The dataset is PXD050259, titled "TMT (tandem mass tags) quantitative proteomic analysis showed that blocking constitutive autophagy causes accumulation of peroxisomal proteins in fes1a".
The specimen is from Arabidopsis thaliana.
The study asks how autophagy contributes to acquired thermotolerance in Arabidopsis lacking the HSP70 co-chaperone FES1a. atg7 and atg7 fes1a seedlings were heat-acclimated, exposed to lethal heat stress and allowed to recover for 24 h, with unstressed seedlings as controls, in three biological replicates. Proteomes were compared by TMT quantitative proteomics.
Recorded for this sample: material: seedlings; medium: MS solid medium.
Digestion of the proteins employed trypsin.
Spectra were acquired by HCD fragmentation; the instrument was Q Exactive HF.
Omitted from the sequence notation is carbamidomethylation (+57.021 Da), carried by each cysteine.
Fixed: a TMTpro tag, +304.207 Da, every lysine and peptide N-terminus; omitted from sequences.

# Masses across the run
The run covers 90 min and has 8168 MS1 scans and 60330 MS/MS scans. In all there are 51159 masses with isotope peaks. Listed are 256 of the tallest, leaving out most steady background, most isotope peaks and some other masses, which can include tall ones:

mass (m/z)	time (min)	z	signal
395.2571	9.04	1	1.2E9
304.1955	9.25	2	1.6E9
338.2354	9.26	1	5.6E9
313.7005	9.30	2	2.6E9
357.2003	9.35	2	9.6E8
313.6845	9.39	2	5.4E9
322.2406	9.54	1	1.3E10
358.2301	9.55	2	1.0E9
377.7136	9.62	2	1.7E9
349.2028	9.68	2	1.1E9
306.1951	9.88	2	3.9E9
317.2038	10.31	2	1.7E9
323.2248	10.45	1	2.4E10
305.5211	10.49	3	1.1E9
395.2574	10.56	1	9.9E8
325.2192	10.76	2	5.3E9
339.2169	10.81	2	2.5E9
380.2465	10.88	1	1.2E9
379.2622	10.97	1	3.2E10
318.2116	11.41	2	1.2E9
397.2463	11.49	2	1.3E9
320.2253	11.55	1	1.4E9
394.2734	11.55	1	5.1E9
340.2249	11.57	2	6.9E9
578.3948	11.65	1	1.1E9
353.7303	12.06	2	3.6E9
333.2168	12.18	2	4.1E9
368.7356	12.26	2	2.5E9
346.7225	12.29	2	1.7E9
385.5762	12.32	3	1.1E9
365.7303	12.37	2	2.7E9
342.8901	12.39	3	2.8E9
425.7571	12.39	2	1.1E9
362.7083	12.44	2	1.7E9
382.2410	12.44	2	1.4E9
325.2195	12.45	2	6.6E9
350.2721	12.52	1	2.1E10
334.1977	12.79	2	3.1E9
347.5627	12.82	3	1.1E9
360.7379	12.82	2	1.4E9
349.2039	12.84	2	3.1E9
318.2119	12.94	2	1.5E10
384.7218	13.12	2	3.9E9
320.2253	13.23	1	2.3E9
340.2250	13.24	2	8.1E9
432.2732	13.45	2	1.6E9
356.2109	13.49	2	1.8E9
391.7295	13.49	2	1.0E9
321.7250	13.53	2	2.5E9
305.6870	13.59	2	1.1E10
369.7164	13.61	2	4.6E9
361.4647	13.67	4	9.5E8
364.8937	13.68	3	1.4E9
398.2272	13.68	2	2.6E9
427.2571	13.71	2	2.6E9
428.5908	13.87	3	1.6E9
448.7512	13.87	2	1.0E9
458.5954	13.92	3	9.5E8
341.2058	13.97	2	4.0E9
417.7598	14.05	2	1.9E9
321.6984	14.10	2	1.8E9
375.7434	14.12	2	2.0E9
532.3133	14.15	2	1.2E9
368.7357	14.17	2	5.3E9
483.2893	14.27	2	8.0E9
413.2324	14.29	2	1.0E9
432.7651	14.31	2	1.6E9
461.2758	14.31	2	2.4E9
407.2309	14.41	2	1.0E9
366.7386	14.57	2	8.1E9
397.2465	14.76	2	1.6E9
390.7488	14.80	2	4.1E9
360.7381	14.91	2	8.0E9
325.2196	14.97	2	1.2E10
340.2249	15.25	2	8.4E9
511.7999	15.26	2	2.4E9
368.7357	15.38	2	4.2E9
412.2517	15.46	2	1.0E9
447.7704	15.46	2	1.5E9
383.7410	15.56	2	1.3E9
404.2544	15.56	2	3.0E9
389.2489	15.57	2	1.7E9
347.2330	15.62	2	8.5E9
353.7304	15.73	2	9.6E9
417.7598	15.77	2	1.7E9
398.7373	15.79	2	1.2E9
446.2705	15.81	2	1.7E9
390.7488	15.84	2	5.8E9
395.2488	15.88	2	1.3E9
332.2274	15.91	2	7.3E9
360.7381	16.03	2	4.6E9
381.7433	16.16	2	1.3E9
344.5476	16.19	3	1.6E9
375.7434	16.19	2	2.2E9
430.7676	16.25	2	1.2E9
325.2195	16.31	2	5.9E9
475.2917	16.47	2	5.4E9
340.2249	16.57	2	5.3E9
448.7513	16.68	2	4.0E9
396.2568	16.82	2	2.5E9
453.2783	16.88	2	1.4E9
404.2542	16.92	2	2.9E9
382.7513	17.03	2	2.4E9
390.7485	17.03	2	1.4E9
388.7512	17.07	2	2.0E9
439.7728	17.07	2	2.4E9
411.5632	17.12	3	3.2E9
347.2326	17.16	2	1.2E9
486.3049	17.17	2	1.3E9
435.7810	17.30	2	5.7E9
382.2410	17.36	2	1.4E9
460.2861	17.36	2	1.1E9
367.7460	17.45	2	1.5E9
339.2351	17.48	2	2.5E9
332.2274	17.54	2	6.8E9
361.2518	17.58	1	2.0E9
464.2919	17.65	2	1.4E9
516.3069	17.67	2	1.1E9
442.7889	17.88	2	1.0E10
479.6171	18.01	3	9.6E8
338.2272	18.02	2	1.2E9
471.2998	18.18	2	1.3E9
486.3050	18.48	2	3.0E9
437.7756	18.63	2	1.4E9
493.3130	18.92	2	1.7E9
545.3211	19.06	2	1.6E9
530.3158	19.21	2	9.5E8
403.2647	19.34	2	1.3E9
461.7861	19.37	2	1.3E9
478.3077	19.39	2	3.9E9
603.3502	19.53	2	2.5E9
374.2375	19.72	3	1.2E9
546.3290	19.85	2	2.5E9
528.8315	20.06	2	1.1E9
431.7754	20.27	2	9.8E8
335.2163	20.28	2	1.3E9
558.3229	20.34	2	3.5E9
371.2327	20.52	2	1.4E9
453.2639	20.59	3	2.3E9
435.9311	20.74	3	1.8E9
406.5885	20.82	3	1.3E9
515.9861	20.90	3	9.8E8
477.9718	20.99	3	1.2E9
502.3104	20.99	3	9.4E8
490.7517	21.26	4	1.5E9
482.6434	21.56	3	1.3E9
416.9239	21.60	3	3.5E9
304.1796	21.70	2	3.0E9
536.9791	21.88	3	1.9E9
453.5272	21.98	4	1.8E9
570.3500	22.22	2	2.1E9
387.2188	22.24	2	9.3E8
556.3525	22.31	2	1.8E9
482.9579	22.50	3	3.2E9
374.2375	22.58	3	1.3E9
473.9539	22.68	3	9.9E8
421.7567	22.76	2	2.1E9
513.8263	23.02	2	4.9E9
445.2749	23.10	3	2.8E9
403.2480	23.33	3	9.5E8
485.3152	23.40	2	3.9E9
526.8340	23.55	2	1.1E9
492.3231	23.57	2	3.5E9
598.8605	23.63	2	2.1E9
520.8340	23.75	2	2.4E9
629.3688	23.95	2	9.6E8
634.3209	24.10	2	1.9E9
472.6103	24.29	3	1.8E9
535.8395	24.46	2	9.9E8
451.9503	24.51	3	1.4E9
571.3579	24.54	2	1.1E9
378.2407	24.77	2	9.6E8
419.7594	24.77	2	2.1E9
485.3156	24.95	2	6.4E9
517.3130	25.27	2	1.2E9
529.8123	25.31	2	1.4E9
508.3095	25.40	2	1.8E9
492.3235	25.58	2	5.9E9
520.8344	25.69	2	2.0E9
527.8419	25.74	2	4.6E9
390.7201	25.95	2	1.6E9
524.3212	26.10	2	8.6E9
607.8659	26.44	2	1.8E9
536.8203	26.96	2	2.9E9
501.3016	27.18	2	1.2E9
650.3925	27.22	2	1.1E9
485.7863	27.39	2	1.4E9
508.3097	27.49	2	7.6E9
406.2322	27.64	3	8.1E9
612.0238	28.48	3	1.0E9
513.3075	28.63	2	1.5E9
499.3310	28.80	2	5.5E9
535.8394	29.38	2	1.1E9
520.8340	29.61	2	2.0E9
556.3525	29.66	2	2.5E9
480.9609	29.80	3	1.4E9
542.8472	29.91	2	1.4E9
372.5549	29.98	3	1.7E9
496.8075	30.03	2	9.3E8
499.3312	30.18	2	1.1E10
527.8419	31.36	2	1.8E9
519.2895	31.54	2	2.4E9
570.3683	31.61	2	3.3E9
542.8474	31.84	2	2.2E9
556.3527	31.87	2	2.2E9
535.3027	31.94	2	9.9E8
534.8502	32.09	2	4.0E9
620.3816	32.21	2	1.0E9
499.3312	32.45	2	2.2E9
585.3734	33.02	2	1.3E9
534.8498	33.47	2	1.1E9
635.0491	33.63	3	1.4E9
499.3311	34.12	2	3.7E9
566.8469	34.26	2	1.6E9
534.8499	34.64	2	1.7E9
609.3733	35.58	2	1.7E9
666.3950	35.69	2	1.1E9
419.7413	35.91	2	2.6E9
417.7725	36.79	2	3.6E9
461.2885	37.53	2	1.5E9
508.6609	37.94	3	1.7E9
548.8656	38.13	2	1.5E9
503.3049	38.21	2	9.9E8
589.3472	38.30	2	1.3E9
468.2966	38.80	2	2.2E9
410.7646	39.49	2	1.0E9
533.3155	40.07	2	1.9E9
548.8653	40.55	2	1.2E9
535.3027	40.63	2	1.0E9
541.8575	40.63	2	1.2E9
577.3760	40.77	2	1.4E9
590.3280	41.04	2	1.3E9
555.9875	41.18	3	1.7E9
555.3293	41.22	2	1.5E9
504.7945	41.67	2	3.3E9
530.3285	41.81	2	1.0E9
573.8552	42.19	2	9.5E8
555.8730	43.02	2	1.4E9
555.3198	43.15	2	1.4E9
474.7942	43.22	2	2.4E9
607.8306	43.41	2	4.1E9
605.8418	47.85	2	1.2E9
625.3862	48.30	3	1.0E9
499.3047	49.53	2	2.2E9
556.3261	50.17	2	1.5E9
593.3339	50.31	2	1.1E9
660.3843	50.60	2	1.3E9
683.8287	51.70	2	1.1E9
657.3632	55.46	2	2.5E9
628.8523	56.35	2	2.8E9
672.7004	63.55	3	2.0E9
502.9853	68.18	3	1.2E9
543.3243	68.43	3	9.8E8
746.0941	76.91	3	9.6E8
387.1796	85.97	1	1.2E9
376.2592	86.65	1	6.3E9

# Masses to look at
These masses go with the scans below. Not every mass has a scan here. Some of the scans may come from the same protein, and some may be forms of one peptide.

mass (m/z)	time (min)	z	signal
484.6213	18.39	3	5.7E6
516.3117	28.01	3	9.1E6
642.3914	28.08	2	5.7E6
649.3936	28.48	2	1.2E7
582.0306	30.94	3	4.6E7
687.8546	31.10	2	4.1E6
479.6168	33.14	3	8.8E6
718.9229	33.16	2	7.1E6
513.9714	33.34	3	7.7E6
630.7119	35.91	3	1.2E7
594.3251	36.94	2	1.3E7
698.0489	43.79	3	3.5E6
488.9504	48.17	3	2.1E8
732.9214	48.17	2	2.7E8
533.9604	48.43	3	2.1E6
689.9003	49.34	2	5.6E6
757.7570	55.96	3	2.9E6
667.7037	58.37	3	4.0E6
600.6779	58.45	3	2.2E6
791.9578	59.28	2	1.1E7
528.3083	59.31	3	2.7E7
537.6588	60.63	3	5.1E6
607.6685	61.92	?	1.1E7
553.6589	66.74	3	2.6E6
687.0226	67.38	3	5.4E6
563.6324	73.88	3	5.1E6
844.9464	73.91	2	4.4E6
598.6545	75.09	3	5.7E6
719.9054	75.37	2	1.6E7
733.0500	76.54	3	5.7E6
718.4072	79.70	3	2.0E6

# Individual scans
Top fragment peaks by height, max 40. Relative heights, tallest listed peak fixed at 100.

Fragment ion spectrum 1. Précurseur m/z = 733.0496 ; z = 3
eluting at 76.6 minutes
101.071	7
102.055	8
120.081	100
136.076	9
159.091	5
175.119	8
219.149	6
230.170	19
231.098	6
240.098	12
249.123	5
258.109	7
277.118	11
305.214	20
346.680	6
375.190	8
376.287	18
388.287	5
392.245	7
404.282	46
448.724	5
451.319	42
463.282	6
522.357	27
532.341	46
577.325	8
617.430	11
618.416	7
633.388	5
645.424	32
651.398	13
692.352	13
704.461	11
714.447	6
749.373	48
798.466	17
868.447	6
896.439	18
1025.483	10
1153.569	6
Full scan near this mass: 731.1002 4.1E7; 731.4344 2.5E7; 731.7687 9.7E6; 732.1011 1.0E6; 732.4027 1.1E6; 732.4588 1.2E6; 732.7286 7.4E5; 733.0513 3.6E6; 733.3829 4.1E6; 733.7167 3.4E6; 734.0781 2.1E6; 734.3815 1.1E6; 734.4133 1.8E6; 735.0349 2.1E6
Peak identities: 451.319 y1 +K; 522.357 y2 +A; 651.398 y3 +E; 798.466 y4 +F; 392.245 b1 +S; 463.282 b2 +A; 577.325 b3 +N; 692.352 b4 +D; 749.373 b5 +G; 896.439 b6 +F; 1025.483 b7 +E; 633.388 y3-H2O; 868.447 a6; 240.098 EQ-H2O internal; 249.123 FE-CO internal; 258.109 EQ internal; 277.118 FE internal; 101.071 immonium Q; 102.055 immonium E; 120.081 immonium F; 305.214 intact tag
ID: SANDGFEQFVFEAK (prob. 99%)
Source protein: Replicase polyprotein 1ab protein (AXX17_At2g42460, A0A178VWG8)

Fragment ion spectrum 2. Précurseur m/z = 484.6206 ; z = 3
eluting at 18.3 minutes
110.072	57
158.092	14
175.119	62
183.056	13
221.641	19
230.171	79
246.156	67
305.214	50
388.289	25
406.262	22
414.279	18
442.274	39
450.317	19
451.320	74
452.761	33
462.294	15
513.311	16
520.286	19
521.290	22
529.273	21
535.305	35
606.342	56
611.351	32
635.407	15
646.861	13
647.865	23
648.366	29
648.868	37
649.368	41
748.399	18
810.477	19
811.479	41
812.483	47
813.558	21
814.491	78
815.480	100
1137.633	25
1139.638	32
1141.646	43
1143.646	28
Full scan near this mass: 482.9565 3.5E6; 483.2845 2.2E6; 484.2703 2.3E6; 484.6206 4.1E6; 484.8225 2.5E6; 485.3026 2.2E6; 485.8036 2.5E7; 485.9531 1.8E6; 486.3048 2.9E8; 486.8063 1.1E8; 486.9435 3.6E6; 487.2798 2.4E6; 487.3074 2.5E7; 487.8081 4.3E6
Peak identities: 175.119 y1 +R; 246.156 y2 +A; 529.273 y5 +PGE; 462.294 b3(2+) +EGK; 158.092 y1-NH3; 406.262 a1; 305.214 intact tag
ID: EGKPGEAR (prob. 60%)
Source protein: Protein MOR1 (MOR1, Q94FN2), if the peptide is right

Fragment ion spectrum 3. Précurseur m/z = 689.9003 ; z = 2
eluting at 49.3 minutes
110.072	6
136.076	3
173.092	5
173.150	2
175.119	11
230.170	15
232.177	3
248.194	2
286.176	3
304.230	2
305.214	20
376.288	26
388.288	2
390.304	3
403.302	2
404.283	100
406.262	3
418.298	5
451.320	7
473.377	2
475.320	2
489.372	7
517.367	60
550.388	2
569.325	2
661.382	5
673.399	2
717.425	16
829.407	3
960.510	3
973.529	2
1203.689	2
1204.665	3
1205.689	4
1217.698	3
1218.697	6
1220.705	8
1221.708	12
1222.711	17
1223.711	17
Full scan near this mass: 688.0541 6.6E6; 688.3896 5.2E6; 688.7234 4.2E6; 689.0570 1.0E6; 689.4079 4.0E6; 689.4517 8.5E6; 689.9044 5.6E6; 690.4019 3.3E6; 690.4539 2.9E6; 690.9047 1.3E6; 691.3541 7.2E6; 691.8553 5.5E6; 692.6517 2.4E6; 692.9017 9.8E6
Peak identities: 175.119 y1 +R; 717.425 y6; 960.510 y9 +GAD; 418.298 b1 +L; 475.320 b2 +G; 661.382 b4 +AD; 1203.689 b9; 973.529 b7-H2O; 390.304 a1; 305.214 intact tag
ID: LGADTQTLVR at M+1 (prob. 45%)
Source protein: Protein unc-13 homolog (PATROL1, Q8RX56), if the peptide is right

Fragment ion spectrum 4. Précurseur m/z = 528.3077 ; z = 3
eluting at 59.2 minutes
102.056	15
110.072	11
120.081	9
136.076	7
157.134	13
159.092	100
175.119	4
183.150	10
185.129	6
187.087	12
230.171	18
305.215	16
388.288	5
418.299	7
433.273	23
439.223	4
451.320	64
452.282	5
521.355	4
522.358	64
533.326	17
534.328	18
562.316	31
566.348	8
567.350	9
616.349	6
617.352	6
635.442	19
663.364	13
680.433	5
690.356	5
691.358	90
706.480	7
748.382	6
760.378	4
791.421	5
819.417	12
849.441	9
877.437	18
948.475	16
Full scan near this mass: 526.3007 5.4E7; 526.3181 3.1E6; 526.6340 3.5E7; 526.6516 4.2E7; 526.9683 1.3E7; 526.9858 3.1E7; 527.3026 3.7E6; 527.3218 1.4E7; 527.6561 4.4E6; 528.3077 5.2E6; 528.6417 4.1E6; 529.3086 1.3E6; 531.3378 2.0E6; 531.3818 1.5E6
Peak identities: 451.320 y1 +K; 522.358 y2 +A; 635.442 y3 +L; 706.480 y4 +A; 433.273 b1 +Q; 562.316 b2 +E; 691.358 b3 +E; 877.437 b4 +W; 948.475 b5 +A; 663.364 a3; 849.441 a4; 157.134 AL-CO internal; 185.129 AL internal; 102.056 immonium E; 159.092 immonium W; 305.215 intact tag
ID: QEEWALAK (prob. 99%)
Source protein: Large ribosomal subunit protein uL30x (RPL7C, P60039)

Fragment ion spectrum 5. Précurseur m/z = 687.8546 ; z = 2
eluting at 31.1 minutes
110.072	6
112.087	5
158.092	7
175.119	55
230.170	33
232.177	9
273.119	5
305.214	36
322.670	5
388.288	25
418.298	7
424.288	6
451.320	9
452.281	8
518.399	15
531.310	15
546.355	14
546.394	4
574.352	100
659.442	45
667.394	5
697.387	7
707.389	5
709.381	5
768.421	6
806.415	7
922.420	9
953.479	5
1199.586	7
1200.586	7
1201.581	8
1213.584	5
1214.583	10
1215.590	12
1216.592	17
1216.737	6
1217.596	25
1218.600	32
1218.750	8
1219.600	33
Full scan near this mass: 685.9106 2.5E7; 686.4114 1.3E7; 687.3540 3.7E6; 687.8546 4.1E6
Peak identities: 175.119 y1 +R; 922.420 y10; 452.281 b1 +F; 697.387 b4 +SSA; 768.421 b5 +A; 1199.586 b10; 158.092 y1-NH3; 273.119 y2-NH3; 424.288 a1; 112.087 immonium R-NH3; 305.214 intact tag; 1200.586 b10 M+1; 1201.581 b10 M+2
ID: FSSAASSAADR at M+1 (prob. 75%)
Source protein: Replicase polyprotein 1ab protein (AXX17_At2g42460, A0A178VWG8), if the peptide is right

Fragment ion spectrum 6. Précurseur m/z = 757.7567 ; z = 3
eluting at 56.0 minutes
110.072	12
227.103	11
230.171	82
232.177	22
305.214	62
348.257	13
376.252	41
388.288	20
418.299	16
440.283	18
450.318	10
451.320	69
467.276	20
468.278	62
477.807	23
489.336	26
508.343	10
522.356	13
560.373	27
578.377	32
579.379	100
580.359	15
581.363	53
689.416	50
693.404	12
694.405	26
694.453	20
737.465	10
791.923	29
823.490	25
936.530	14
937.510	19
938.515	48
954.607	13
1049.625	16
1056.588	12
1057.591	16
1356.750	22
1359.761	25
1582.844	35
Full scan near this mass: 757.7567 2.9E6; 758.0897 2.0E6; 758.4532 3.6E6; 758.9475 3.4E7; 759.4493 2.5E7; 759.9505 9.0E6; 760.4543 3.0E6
Peak identities: 451.320 y1 +K; 954.607 y5; 477.807 y5(2+); 1356.750 y9; 1582.844 y11 +PE; 791.923 y11(2+); 376.252 b1 +A; 489.336 b2 +L; 560.373 b3 +A; 689.416 b4 +E; 737.465 y3-NH3; 348.257 a1; 305.214 intact tag
ID: ALAEPEGETDTVFRK (prob. 99%)
Source protein: Phenylalanine ammonia-lyase 3 (PAL3, P45725)

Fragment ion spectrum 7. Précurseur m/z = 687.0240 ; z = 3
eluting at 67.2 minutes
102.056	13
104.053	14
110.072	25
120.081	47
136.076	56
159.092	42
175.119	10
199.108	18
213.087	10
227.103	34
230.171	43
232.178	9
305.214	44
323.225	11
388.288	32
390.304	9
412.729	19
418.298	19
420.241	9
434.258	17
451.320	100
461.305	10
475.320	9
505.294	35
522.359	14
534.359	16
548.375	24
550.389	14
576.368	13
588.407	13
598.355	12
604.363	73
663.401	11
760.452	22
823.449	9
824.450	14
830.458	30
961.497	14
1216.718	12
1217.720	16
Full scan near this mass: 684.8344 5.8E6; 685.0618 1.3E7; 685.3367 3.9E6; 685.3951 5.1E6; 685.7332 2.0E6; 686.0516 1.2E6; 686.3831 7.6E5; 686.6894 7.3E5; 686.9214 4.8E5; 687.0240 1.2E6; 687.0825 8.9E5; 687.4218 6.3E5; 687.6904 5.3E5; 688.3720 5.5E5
Peak identities: 451.320 y1 +K; 598.355 y2 +M(+15.99); 824.450 y4 +PE; 412.729 y4(2+); 434.258 b1 +E; 505.294 b2 +A; 604.363 b3 +V; 830.458 b5 +PE; 961.497 b6 +M; 534.359 y2-CH4SO; 663.401 y3-CH4SO; 760.452 y4-CH4SO; 576.368 a3; 199.108 PE-CO internal; 227.103 PE internal; 102.056 immonium E; 104.053 immonium M; 159.092 immonium W; 305.214 intact tag
ID: EAVPEMWSPEM(+15.99)K at M+1 (prob. 99%)
Source protein: Anaerobic nitrite reductase AHB1 (AHB1, O24520)

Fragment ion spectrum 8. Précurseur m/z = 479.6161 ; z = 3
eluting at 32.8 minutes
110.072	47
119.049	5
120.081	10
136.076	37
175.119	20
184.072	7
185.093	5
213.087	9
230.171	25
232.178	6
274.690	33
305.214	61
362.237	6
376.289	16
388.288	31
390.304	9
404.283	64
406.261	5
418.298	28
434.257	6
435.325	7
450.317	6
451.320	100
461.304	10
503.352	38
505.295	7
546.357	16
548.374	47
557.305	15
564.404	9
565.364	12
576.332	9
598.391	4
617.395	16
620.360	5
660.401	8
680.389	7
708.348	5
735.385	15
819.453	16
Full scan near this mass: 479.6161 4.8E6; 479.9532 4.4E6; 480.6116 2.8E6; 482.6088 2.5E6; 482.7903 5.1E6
Peak identities: 451.320 y1 +K; 565.364 y2 +N; 680.389 y3 +D; 418.298 b1 +L; 546.357 b2 +Q; 660.401 b3 +N; 390.304 a1; 305.214 intact tag
ID: LQNPDNK (prob. 98%)
Source protein: Importin beta-like SAD2 homolog (At3g59020, F4J738)

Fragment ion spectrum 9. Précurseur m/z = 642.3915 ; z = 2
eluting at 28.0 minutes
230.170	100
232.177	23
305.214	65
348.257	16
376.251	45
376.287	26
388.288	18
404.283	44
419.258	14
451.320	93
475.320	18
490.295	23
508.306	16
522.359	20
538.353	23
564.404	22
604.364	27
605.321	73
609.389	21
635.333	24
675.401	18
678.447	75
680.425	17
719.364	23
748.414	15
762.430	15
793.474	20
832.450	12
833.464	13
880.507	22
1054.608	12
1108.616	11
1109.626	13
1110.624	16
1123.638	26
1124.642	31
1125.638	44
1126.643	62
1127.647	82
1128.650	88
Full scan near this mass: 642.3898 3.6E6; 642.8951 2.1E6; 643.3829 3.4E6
Peak identities: 451.320 y1 +K; 522.359 y2 +A; 609.389 y3 +S; 680.425 y4 +A; 880.507 y6 +AE; 404.283 b1 +V; 475.320 b2 +A; 604.364 b3 +E; 675.401 b4 +A; 762.430 b5 +S; 833.464 b6 +A; 376.287 a1; 305.214 intact tag
ID: VAEASAK (prob. 99%)
Source protein: Uncharacterized protein (AN1_LOCUS17642, A0A654FMY3)

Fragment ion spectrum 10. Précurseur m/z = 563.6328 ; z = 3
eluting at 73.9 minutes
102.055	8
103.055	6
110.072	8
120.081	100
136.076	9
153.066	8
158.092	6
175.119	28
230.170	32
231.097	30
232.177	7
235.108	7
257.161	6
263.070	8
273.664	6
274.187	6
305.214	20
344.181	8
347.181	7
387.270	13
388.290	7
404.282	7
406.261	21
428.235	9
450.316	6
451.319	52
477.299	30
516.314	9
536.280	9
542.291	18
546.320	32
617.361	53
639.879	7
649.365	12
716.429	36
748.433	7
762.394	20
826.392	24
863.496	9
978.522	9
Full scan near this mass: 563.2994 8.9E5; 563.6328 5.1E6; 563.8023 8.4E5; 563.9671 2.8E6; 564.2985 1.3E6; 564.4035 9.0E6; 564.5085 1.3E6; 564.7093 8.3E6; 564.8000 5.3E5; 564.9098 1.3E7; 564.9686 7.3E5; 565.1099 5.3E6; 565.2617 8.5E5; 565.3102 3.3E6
Peak identities: 175.119 y1 +R; 274.187 y2 +V; 387.270 y3 +L; 516.314 y4 +E; 617.361 y5 +T; 716.429 y6 +V; 863.496 y7 +F; 978.522 y8 +D; 406.261 b1 +T; 477.299 b2 +A; 826.392 b5 +SM(+15.99)D; 158.092 y1-NH3; 257.161 y2-NH3; 546.320 b3-H2O; 762.394 b5-CH4SO; 231.097 TE internal; 263.070 M(+15.99)D internal; 344.181 TEL internal; 102.055 immonium E; 120.081 immonium F; 305.214 intact tag
ID: TASM(+15.99)DFVTELVR (prob. 99%)
Source protein: Importin beta-like SAD2 homolog (At3g59020, F4J738)

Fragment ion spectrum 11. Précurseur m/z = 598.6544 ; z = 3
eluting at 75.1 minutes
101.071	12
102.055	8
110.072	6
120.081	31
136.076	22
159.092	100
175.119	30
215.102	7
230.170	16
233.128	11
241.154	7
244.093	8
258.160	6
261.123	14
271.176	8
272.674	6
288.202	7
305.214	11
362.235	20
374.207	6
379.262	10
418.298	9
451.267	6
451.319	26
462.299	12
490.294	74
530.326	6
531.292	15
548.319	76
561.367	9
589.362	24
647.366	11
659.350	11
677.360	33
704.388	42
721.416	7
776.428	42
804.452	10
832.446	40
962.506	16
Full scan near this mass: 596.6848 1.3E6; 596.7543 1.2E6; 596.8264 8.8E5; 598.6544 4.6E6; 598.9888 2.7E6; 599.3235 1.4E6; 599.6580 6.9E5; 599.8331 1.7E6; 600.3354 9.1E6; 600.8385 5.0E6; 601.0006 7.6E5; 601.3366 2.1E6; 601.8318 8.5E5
Peak identities: 175.119 y1 +R; 288.202 y2 +L; 451.267 y3 +Y; 548.319 y4 +P; 677.360 y5 +E; 776.428 y6 +V; 962.506 y7 +W; 362.235 b1 +G; 490.294 b2 +Q; 589.362 b3 +V; 704.388 b4 +D; 832.446 b5 +Q; 271.176 y2-NH3; 531.292 y4-NH3; 659.350 y5-H2O; 462.299 a2; 561.367 a3; 804.452 a5; 215.102 VD internal; 233.128 PY-CO internal; 244.093 DQ internal; 261.123 PY internal; 374.207 PYL internal; 101.071 immonium Q; 102.055 immonium E; 136.076 immonium Y; 159.092 immonium W; 305.214 intact tag
ID: GQVDQWVEPYLR (prob. 99%)
Source protein: Importin beta-like SAD2 homolog (At3g59020, F4J738) (or a close relative)

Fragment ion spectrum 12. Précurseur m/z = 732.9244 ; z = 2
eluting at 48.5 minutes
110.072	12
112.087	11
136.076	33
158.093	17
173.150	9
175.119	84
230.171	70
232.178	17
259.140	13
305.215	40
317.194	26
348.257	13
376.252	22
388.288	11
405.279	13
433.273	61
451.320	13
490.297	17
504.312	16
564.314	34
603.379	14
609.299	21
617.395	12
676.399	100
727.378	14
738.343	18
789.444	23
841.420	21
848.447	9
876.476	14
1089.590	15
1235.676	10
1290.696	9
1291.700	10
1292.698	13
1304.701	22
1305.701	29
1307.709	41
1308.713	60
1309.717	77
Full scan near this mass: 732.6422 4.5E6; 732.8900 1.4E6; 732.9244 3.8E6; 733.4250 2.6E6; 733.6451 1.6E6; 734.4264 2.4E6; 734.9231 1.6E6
Peak identities: 175.119 y1 +R; 490.297 y4 +TIT; 676.399 y6 +SV; 848.447 y8 +GD; 1089.590 y11 +GAL; 376.252 b1 +A; 433.273 b2 +G; 504.312 b3 +A; 617.395 b4 +L; 789.444 b6 +GD; 876.476 b7 +S; 158.093 y1-NH3; 259.140 y2-NH3; 348.257 a1; 405.279 a2; 112.087 immonium R-NH3; 305.215 intact tag
ID: AGALGDSVTITR (prob. 99%)
Source protein: Large ribosomal subunit protein eL22z (RPL22B, Q9M9W1)

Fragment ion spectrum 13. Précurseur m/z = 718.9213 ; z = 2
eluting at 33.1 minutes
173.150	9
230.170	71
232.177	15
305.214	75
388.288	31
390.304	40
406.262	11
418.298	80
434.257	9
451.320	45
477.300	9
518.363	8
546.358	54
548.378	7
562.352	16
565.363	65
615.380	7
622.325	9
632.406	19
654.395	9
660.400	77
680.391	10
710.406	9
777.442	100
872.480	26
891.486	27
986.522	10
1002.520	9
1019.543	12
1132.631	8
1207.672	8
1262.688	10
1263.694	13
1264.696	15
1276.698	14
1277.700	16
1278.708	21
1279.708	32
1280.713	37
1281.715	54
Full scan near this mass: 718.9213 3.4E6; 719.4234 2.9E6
Same neutral mass as scan 8, in a different charge state and at about the same time. The peaks in common include scan 8's b1, b2, b3, y1, y2 and y3.
Peak identities: 451.320 y1 +K; 565.363 y2 +N; 680.391 y3 +D; 777.442 y4 +P; 891.486 y5 +N; 1019.543 y6 +Q; 418.298 b1 +L; 546.358 b2 +Q; 660.400 b3 +N; 872.480 b5 +PD; 986.522 b6 +N; 1002.520 y6-NH3; 390.304 a1; 518.363 a2; 632.406 a3; 710.406 p-NH3(2+); 305.214 intact tag
ID: LQNPDNK (prob. 99%)
Source protein: Importin beta-like SAD2 homolog (At3g59020, F4J738)

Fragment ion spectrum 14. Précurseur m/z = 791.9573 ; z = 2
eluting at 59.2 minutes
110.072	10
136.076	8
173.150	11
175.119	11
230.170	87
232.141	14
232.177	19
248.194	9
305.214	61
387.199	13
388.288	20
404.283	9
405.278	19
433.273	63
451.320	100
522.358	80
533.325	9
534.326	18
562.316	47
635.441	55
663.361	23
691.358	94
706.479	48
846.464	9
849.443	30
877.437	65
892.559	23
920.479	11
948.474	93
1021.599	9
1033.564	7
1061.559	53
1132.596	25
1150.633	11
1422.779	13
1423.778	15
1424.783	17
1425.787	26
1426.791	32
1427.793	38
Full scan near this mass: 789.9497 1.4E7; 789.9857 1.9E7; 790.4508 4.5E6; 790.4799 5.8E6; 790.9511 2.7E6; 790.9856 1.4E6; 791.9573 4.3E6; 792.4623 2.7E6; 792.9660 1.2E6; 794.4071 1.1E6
Same neutral mass as scan 4, at another charge and at about the same time. Shared peaks include that scan's b2, b3, b4, b5, y1, y2, y3 and y4.
Peak identities: 451.320 y1 +K; 522.358 y2 +A; 635.441 y3 +L; 706.479 y4 +A; 892.559 y5 +W; 1021.599 y6 +E; 1150.633 y7 +E; 433.273 b1 +Q; 562.316 b2 +E; 691.358 b3 +E; 877.437 b4 +W; 948.474 b5 +A; 1061.559 b6 +L; 1132.596 b7 +A; 405.278 a1; 534.326 a2; 663.361 a3; 849.443 a4; 920.479 a5; 1033.564 a6; 305.214 intact tag
ID: QEEWALAK (prob. 99%)
Source protein: Large ribosomal subunit protein uL30x (RPL7C, P60039)

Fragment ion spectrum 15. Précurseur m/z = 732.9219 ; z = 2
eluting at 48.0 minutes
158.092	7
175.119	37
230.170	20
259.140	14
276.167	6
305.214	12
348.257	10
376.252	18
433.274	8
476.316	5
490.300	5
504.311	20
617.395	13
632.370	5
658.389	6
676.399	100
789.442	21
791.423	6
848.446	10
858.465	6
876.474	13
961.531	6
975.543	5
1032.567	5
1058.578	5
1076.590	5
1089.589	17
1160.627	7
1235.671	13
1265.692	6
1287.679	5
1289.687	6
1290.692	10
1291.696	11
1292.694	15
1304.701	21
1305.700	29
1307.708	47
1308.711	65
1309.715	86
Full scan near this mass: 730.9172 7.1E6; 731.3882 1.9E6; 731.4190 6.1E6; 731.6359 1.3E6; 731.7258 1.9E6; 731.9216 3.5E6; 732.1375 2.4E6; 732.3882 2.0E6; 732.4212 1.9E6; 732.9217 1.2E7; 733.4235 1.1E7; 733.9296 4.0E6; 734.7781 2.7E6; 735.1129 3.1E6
The same precursor as scan 12. Recurring here: that scan's b4, b6, b7, y1, y4, y6, y8 and y11.
Peak identities: 175.119 y1 +R; 276.167 y2 +T; 490.300 y4 +TI; 676.399 y6 +SV; 791.423 y7 +D; 848.446 y8 +G; 961.531 y9 +L; 1032.567 y10 +A; 1089.589 y11 +G; 376.252 b1 +A; 433.274 b2 +G; 504.311 b3 +A; 617.395 b4 +L; 789.442 b6 +GD; 876.474 b7 +S; 975.543 b8 +V; 1076.590 b9 +T; 158.092 y1-NH3; 259.140 y2-NH3; 658.389 y6-H2O; 858.465 b7-H2O; 1058.578 b9-H2O; 348.257 a1; 476.316 a3; 305.214 intact tag
ID: AGALGDSVTITR (prob. 99%)
Source protein: Large ribosomal subunit protein eL22z (RPL22B, Q9M9W1)

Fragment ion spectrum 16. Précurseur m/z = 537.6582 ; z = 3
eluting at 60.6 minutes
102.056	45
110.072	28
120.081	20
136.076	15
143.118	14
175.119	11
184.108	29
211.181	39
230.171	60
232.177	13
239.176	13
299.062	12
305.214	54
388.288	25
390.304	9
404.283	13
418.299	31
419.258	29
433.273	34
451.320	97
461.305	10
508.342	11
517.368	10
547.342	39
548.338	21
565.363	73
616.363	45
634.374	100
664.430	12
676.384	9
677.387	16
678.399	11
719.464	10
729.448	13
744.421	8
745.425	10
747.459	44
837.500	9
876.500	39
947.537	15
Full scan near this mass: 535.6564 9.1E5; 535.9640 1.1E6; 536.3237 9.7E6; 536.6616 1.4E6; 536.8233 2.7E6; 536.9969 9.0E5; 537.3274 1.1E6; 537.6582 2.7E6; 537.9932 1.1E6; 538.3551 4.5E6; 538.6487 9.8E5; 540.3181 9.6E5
Peak identities: 451.320 y1 +K; 565.363 y2 +N; 664.430 y3 +V; 418.299 b1 +L; 547.342 b2 +E; 634.374 b3 +S; 747.459 b4 +I; 876.500 b5 +E; 947.537 b6 +A; 548.338 y2-NH3; 616.363 b3-H2O; 729.448 b4-H2O; 390.304 a1; 719.464 a4; 102.056 immonium E; 305.214 intact tag
ID: LESIEAVNK (prob. 99%)
Source protein: Protein MOR1 (MOR1, Q94FN2)

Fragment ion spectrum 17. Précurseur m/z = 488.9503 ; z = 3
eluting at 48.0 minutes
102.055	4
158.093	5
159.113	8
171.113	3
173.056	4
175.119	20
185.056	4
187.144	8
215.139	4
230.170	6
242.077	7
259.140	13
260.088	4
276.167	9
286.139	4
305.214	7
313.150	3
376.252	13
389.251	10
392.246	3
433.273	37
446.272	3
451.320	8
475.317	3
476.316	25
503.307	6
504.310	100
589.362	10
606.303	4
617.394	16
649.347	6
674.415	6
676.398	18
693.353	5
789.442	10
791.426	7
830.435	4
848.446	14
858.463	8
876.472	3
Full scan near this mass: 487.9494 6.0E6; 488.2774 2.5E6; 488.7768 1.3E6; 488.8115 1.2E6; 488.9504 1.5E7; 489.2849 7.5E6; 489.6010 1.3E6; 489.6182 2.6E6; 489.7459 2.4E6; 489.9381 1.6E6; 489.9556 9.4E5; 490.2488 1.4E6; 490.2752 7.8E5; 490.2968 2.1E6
The same neutral mass as scan 15, at another charge and at about the same time. Shared peaks include scan 15's b4, b6, b7, y1, y2, y6, y7 and y8.
Peak identities: 175.119 y1 +R; 276.167 y2 +T; 389.251 y3 +I; 589.362 y5 +VT; 676.398 y6 +S; 791.426 y7 +D; 848.446 y8 +G; 376.252 b1 +A; 433.273 b2 +G; 504.310 b3 +A; 617.394 b4 +L; 674.415 b5 +G; 789.442 b6 +D; 876.472 b7 +S; 158.093 y1-NH3; 259.140 y2-NH3; 830.435 y8-H2O; 858.463 b7-H2O; 476.316 a3; 171.113 LG internal; 173.056 GD internal; 187.144 TI-CO internal; 215.139 TI internal; 242.077 GDS-H2O internal; 260.088 GDS internal; 286.139 LGD internal; 305.214 intact tag
ID: AGALGDSVTITR (prob. 99%)
Source protein: Large ribosomal subunit protein eL22z (RPL22B, Q9M9W1)

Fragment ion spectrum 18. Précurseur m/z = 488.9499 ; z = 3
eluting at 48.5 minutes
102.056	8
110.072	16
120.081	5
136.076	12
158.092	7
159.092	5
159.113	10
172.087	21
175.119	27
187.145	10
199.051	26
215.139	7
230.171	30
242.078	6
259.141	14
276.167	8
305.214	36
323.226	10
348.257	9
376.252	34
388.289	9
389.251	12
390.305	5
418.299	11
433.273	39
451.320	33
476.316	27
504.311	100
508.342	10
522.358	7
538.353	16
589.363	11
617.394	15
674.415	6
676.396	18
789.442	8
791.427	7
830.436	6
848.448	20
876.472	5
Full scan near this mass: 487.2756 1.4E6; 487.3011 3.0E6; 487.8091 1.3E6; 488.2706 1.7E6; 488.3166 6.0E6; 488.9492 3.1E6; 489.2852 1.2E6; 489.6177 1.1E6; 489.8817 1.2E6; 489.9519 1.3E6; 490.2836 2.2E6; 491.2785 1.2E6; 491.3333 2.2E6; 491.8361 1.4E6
Same precursor as scan 17. Recurring here: that scan's b7, y1, y2, y3, y5, y6, y7 and y8.
Peak identities: 175.119 y1 +R; 276.167 y2 +T; 389.251 y3 +I; 589.363 y5 +VT; 676.396 y6 +S; 791.427 y7 +D; 848.448 y8 +G; 376.252 b1 +A; 433.273 b2 +G; 504.311 b3 +A; 617.394 b4 +L; 674.415 b5 +G; 789.442 b6 +D; 876.472 b7 +S; 158.092 y1-NH3; 259.141 y2-NH3; 830.436 y8-H2O; 348.257 a1; 476.316 a3; 187.145 TI-CO internal; 215.139 TI internal; 305.214 intact tag
ID: AGALGDSVTITR (prob. 99%)
Source protein: Large ribosomal subunit protein eL22z (RPL22B, Q9M9W1)

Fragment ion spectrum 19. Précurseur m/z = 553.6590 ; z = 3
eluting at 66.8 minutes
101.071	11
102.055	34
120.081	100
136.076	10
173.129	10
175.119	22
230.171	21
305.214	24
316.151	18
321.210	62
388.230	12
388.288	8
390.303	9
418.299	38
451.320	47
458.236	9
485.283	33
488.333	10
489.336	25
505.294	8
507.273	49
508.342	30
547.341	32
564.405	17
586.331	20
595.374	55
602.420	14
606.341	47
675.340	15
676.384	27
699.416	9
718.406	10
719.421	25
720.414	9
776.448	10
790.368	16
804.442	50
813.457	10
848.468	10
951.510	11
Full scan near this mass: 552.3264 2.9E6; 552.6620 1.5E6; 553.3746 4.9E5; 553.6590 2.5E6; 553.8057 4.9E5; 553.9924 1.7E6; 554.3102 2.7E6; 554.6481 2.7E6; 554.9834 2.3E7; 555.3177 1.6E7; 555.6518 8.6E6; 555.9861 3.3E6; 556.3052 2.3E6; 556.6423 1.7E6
Peak identities: 451.320 y1 +K; 508.342 y2 +G; 595.374 y3 +S; 418.299 b1 +L; 547.341 b2 +E; 676.384 b3 +E; 804.442 b4 +Q; 951.510 b5 +F; 390.303 a1; 776.448 a4; 101.071 immonium Q; 102.055 immonium E; 120.081 immonium F; 305.214 intact tag
ID: LEEQFISGK (prob. 99%)
Source protein: Ubiquitin carboxyl-terminal hydrolase 8 (UBP8, Q9C585)
Probably co-isolated: SDVLENLTPNVR, 3+, precursor 554.31. Ions: 175.119 y1; 388.230 y3; 485.283 y4; 507.273 b2; 586.331 y5; 606.341 b3; 699.416 y6; 719.421 b4; 813.457 y7; 848.468 b5

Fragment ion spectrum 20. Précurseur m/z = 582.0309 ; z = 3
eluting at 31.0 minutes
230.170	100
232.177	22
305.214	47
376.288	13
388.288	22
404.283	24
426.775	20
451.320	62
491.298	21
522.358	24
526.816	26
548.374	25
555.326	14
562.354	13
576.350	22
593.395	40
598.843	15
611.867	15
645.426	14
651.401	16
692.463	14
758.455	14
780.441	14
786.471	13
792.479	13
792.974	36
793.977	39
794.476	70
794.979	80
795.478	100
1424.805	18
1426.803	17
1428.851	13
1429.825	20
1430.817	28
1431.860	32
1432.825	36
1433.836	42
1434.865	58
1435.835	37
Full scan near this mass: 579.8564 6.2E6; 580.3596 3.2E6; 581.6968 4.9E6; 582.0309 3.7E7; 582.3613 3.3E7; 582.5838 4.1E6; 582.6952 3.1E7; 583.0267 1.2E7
Peak identities: 451.320 y1 +K; 522.358 y2 +A; 593.395 y3 +A; 692.463 y4 +V; 426.775 b2(2+) +KD; 491.298 b3(2+) +E; 526.816 b4(2+) +A; 576.350 b5(2+) +V; 611.867 b6(2+) +A; 305.214 intact tag
ID: KDEAVAAK (prob. 99%)
Source protein: Large ribosomal subunit protein uL30x (RPL7C, P60039)

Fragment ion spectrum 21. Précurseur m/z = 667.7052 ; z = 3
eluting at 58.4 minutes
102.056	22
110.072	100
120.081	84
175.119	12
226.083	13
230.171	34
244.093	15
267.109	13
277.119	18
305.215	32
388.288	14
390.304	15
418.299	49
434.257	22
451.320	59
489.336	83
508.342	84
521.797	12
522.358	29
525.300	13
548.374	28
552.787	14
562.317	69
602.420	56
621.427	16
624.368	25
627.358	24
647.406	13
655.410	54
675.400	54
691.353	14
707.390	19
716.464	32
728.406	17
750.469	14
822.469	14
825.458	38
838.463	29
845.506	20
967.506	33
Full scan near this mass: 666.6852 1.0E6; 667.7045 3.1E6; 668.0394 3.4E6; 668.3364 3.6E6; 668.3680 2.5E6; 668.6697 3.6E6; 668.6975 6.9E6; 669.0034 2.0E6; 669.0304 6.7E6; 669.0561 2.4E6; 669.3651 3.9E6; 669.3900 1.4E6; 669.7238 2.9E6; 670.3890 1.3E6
Peak identities: 451.320 y1 +K; 522.358 y2 +A; 621.427 y3 +V; 750.469 y4 +E; 525.300 b2 +YG; 624.368 b3 +V; 838.463 b5 +VD; 967.506 b6 +E; 552.787 b7(2+) +H; 102.056 immonium E; 110.072 immonium H; 120.081 immonium F; 305.215 intact tag
ID: YGVVDEHFEVAK (prob. 99%)
Source protein: Anaerobic nitrite reductase AHB1 (AHB1, O24520)

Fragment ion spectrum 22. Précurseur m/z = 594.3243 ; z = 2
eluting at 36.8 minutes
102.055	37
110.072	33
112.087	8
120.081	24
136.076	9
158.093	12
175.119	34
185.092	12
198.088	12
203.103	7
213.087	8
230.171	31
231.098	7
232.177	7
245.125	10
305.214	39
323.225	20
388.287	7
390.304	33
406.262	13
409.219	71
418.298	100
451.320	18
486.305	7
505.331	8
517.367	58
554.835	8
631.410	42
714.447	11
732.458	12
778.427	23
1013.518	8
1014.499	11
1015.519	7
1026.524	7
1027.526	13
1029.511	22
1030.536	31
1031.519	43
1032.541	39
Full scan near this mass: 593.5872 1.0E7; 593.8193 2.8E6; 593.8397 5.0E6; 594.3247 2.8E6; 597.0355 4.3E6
Peak identities: 175.119 y1 +R; 409.219 y3 +FS; 406.262 b1 +T; 505.331 b2 +V; 778.427 b5 +SAD; 158.093 y1-NH3; 245.125 y2-NH3; 112.087 immonium R-NH3; 120.081 immonium F; 305.214 intact tag
ID: TVSADFSR at M+1 (prob. 95%)
Source protein: Replicase polyprotein 1ab protein (AXX17_At2g42460, A0A178VWG8)

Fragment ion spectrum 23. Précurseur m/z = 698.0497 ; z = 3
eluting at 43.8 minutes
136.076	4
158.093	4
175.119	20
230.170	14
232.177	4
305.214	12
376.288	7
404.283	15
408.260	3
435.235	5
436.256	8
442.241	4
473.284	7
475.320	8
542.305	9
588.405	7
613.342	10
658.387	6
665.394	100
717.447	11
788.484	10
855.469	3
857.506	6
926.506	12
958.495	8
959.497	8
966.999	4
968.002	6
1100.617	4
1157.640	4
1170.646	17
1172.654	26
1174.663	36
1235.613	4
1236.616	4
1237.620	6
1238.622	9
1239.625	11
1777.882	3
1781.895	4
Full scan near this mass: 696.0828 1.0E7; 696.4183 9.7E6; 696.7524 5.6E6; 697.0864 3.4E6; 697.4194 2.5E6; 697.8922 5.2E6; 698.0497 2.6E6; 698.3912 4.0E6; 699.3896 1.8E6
Peak identities: 175.119 y1 +R; 435.235 y3 +PY; 959.497 b11(2+); 158.093 y1-NH3; 136.076 immonium Y; 305.214 intact tag
ID: YNEASLENKPYR (prob. 60%)
Source protein: Importin beta-like SAD2 homolog (At3g59020, F4J738), if the peptide is right

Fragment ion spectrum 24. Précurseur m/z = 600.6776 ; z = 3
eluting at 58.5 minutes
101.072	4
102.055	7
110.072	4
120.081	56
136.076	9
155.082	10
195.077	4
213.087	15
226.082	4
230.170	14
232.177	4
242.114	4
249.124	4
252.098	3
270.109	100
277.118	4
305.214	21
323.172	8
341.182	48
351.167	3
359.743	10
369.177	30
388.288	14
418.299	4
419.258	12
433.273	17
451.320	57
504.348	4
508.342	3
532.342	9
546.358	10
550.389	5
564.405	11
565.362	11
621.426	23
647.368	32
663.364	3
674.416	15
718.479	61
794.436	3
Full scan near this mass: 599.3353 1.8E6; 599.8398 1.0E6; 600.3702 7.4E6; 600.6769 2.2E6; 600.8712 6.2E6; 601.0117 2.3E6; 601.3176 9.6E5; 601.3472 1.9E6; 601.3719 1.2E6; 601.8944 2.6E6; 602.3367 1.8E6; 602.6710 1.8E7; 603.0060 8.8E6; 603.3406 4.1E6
Peak identities: 451.320 y1 +K; 565.362 y2 +N; 433.273 b1 +Q; 546.358 b2 +L; 674.416 b3 +Q; 101.072 immonium Q; 102.055 immonium E; 120.081 immonium F; 305.214 intact tag
ID: QLQFEADVNK (prob. 80%)
Source protein: Uncharacterized protein (Q9FMY0), if the peptide is right

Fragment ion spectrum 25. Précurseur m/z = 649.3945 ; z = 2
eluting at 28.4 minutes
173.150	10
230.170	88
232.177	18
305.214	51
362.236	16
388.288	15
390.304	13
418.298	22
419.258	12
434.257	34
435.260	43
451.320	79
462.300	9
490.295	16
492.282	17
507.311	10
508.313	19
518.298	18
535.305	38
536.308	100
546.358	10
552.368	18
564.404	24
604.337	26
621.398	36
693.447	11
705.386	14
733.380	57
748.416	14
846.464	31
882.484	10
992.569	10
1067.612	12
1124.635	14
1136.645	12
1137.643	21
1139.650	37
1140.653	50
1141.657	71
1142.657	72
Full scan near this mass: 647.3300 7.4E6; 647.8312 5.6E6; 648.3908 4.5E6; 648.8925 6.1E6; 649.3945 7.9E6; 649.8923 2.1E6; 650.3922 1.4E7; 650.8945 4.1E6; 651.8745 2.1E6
Peak identities: 451.320 y1 +K; 564.404 y2 +I; 693.447 y3 +E; 362.236 b1 +G; 419.258 b2 +G; 490.295 b3 +A; 604.337 b4 +N; 733.380 b5 +E; 846.464 b6 +I; 462.300 a3; 705.386 a5; 305.214 intact tag
ID: GGANEIK at M+1 (prob. 99%)
Source protein: Phototropin-2 (PHOT2, P93025)

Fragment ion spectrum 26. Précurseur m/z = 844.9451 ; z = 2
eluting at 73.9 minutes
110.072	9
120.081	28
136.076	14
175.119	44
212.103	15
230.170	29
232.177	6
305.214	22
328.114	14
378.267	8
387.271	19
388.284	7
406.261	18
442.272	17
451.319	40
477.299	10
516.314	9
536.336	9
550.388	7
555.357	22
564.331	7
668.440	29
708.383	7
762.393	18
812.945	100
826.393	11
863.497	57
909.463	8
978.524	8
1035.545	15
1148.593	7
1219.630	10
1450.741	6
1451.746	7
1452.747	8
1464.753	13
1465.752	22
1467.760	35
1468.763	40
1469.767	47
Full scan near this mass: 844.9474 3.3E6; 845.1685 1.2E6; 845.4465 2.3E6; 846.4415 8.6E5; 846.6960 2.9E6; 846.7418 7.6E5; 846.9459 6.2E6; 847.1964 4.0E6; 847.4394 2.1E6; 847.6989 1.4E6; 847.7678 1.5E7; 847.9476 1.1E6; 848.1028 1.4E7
The same neutral mass as scan 10, at another charge and at about the same time. Shared peaks include scan 10's b1, b2, b5, y1, y3, y4, y7 and y8.
Peak identities: 175.119 y1 +R; 387.271 y3 +LV; 516.314 y4 +E; 863.497 y7 +FVT; 978.524 y8 +D; 406.261 b1 +T; 477.299 b2 +A; 564.331 b3 +S; 826.393 b5 +M(+15.99)D; 1148.593 y10-CH4SO; 1219.630 y11-CH4SO; 762.393 b5-CH4SO; 909.463 b6-CH4SO; 378.267 a1; 536.336 a3; 812.945 p-CH4SO(2+); 120.081 immonium F; 305.214 intact tag
ID: TASM(+15.99)DFVTELVR (prob. 99%)
Source protein: Importin beta-like SAD2 homolog (At3g59020, F4J738)

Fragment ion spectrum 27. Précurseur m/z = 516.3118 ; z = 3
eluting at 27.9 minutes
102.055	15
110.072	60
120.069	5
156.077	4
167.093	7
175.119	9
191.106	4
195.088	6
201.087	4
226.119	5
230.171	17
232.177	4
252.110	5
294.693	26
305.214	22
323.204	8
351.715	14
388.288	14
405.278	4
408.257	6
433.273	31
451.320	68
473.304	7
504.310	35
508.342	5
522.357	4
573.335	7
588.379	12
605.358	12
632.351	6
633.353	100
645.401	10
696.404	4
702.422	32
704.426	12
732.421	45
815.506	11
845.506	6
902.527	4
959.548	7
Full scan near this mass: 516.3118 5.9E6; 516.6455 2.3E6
Peak identities: 451.320 y1 +K; 588.379 y2 +H; 294.693 y2(2+); 645.401 y3 +G; 323.204 y3(2+); 702.422 y4 +G; 351.715 y4(2+); 815.506 y5 +I; 408.257 y5(2+); 433.273 b1 +Q; 504.310 b2 +A; 633.353 b3 +E; 732.421 b4 +V; 845.506 b5 +I; 902.527 b6 +G; 959.548 b7 +G; 405.278 a1; 605.358 a3; 704.426 a4; 167.093 GH-CO internal; 195.088 GH internal; 201.087 AE internal; 252.110 GGH internal; 102.055 immonium E; 110.072 immonium H; 305.214 intact tag
ID: QAEVIGGHK (prob. 99%)
Source protein: Thioredoxin-like 3-2, chloroplastic (WCRKC2, Q8VZT6)

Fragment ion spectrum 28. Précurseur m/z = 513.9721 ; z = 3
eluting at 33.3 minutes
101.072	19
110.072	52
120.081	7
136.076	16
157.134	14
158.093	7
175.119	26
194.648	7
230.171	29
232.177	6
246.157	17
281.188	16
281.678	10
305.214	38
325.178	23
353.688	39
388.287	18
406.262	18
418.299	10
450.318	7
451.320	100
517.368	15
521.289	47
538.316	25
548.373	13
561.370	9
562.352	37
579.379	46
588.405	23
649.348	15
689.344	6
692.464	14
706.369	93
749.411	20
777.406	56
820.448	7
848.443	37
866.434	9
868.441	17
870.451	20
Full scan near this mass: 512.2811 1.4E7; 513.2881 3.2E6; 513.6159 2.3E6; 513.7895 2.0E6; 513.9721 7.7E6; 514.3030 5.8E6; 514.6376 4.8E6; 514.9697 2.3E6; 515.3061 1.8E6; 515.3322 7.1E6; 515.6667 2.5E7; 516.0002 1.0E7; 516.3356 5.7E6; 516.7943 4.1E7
Peak identities: 451.320 y1 +K; 579.379 y2 +Q; 692.464 y3 +L; 406.262 b1 +T; 521.289 b2 +D; 649.348 b3 +Q; 706.369 b4 +G; 777.406 b5 +A; 848.443 b6 +A; 561.370 y2-H2O; 562.352 y2-NH3; 281.678 y2-NH3(2+); 689.344 b4-NH3; 749.411 a5; 820.448 a6; 101.072 immonium Q; 305.214 intact tag
ID: TDQGAALQK (prob. 99%)
Source protein: Phenylalanine ammonia-lyase 3 (PAL3, P45725)

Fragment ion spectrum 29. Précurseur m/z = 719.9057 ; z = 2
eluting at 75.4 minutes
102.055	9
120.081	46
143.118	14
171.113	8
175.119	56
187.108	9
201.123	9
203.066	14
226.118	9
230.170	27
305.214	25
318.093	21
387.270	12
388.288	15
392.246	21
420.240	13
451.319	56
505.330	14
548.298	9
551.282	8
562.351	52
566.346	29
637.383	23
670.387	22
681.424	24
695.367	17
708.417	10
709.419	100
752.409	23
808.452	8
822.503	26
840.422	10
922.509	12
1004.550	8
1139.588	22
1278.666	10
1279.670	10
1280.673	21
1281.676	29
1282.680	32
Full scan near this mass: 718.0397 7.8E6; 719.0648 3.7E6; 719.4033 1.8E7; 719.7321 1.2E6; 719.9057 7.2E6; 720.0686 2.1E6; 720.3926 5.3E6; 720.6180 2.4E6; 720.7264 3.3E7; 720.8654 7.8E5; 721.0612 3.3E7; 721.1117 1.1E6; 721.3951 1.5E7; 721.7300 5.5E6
Peak identities: 175.119 y1 +R; 387.270 y3 +LV; 1004.550 y8; 548.298 b2 +EN; 695.367 b3 +F; 808.452 b4 +I; 102.055 immonium E; 120.081 immonium F; 305.214 intact tag
ID: ENFINELVR at M+1 (prob. 99%)
Source protein: Large ribosomal subunit protein uL30x (RPL7C, P60039) (or a close relative)

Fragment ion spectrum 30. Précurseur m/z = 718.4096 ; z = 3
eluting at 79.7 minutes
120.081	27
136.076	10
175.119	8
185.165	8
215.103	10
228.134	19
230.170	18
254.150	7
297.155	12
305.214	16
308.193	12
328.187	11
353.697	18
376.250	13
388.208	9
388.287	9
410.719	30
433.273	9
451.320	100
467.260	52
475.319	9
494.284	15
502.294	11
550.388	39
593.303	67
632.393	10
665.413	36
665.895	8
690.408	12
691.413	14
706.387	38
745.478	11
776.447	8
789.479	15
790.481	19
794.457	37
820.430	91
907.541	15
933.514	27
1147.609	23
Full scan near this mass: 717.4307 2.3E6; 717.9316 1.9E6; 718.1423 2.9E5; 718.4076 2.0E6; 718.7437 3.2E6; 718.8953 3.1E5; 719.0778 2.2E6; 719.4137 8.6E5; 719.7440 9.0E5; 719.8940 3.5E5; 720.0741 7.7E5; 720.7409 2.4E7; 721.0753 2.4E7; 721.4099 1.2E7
Peak identities: 451.320 y1 +K; 550.388 y2 +V; 665.413 y3 +D; 794.457 y4 +E; 907.541 y5 +I; 376.250 b1 +A; 433.273 b2 +G; 593.303 b3 +C; 706.387 b4 +L; 820.430 b5 +N; 933.514 b6 +L; 1147.609 b8 +VD; 776.447 y4-H2O; 215.103 VD internal; 228.134 LN internal; 328.187 LVD internal; 305.214 intact tag
ID: AGCLNLVDVIEDVK (prob. 99%)
Source protein: Protein MOR1 (MOR1, Q94FN2)

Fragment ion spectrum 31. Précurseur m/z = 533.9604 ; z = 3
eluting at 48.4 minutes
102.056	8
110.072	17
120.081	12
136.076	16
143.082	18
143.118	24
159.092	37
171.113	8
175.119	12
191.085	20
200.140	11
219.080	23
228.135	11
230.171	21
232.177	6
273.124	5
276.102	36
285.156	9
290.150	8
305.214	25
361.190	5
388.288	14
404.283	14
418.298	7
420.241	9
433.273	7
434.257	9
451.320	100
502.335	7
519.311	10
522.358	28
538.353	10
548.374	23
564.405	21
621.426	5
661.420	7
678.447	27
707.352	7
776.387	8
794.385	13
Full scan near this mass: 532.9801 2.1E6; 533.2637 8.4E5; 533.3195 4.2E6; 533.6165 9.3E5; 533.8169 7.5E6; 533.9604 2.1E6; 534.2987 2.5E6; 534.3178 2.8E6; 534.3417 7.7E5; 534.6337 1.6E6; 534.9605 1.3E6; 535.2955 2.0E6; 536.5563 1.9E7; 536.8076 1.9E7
Peak identities: 175.119 y1 +R; 502.335 y4 +LIT; 361.190 y9(3+); 404.283 b1 +V; 519.311 b2 +D; 136.076 immonium Y; 305.214 intact tag
ID: VDSQNSYLITR (prob. 90%)
Source protein: Uncharacterized protein (Q9FMY0)

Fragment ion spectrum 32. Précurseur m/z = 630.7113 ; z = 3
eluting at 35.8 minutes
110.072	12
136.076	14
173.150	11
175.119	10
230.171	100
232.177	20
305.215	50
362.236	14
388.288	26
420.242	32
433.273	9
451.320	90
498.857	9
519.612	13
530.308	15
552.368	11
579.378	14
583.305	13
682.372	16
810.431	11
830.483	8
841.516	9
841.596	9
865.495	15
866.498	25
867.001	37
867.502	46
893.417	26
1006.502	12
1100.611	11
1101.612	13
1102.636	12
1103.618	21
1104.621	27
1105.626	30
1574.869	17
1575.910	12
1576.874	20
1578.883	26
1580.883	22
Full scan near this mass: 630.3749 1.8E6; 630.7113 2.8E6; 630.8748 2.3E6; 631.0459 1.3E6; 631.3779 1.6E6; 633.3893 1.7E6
Peak identities: 451.320 y1 +K; 498.857 y3(2+) +LK; 362.236 b1 +G; 433.273 b2 +A; 893.417 b6; 1006.502 b7 +L; 305.215 intact tag
ID: GASEEDLKK at M+1 (prob. 80%)

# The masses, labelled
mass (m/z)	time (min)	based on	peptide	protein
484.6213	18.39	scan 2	EGKPGEAR (uncertain)	MOR1, if the peptide is right
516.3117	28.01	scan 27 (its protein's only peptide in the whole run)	QAEVIGGHK	WCRKC2 (rests on one peptide)
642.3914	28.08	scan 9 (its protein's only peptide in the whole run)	VAEASAK	Uncharacterized protein (A0A654FMY3) (rests on one peptide)
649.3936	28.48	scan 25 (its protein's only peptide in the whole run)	GGANEIK at M+1	PHOT2 (rests on one peptide)
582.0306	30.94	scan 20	KDEAVAAK	RPL7C
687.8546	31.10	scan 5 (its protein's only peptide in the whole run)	FSSAASSAADR at M+1 (uncertain)	Replicase polyprotein 1ab protein (A0A178VWG8), if the peptide is right (rests on one peptide)
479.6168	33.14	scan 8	LQNPDNK	At3g59020
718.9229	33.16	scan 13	LQNPDNK	At3g59020
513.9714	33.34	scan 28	TDQGAALQK	PAL3
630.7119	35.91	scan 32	GASEEDLKK at M+1 (uncertain)	-
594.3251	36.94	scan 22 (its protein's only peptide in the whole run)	TVSADFSR at M+1	Replicase polyprotein 1ab protein (A0A178VWG8) (rests on one peptide)
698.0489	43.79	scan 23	YNEASLENKPYR (uncertain)	At3g59020, if the peptide is right
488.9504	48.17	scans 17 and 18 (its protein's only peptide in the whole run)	AGALGDSVTITR	RPL22B (rests on one peptide)
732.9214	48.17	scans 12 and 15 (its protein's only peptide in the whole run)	AGALGDSVTITR	RPL22B (rests on one peptide)
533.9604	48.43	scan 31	VDSQNSYLITR	Uncharacterized protein (Q9FMY0)
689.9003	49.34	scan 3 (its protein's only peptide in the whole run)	LGADTQTLVR at M+1 (only a guess)	PATROL1, if the peptide is right (rests on one peptide)
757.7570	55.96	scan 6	ALAEPEGETDTVFRK	PAL3
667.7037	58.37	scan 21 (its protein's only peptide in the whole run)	YGVVDEHFEVAK	AHB1 (rests on one peptide)
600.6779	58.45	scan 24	QLQFEADVNK (uncertain)	Uncharacterized protein (Q9FMY0), if the peptide is right
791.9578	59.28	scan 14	QEEWALAK	RPL7C
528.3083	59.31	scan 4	QEEWALAK	RPL7C
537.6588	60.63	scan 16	LESIEAVNK	MOR1
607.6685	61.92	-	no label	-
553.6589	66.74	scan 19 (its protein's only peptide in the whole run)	LEEQFISGK	UBP8 (rests on one peptide)
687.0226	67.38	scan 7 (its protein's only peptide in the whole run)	EAVPEMWSPEM(+15.99)K at M+1	AHB1 (rests on one peptide)
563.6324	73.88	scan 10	TASM(+15.99)DFVTELVR	At3g59020
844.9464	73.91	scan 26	TASM(+15.99)DFVTELVR	At3g59020
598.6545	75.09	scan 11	GQVDQWVEPYLR	At3g59020 (or a close relative)
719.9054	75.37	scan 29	ENFINELVR at M+1	RPL7C (or a close relative)
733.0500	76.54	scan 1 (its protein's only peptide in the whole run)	SANDGFEQFVFEAK	Replicase polyprotein 1ab protein (A0A178VWG8) (rests on one peptide)
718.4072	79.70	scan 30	AGCLNLVDVIEDVK	MOR1

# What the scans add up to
- Scans 1 and 22: 2 peptides of Replicase polyprotein 1ab protein (AXX17_At2g42460, A0A178VWG8). These scans cover residues 54-67 and 109-116 of its 250 residues. Scan 5 may belong here too.
- Scans 4, 14, 20 and 29: 3 peptides of Large ribosomal subunit protein uL30x (RPL7C, P60039). These scans cover residues 19-34 and 231-239 of its 242 residues. 1 of the peptides could also come from a close relative.
- Scans 6 and 28: 2 peptides of Phenylalanine ammonia-lyase 3 (PAL3, P45725). These scans cover residues 108-116 and 582-596 of its 694 residues.
- Scans 7 and 21: 2 peptides of Anaerobic nitrite reductase AHB1 (AHB1, O24520). These scans cover residues 107-118 and 127-138 of its 160 residues.
- Scans 8, 10, 11, 13 and 26: 3 peptides of Importin beta-like SAD2 homolog (At3g59020, F4J738). These scans cover residues 277-283, 388-399 and 759-770 of its 1030 residues. 1 of the peptides could also come from a close relative. Scan 23 may belong here too.
- Scans 16 and 30: 2 peptides of Protein MOR1 (MOR1, Q94FN2). These scans cover residues 397-410 and 871-879 of its 1978 residues. Scan 2 may belong here too.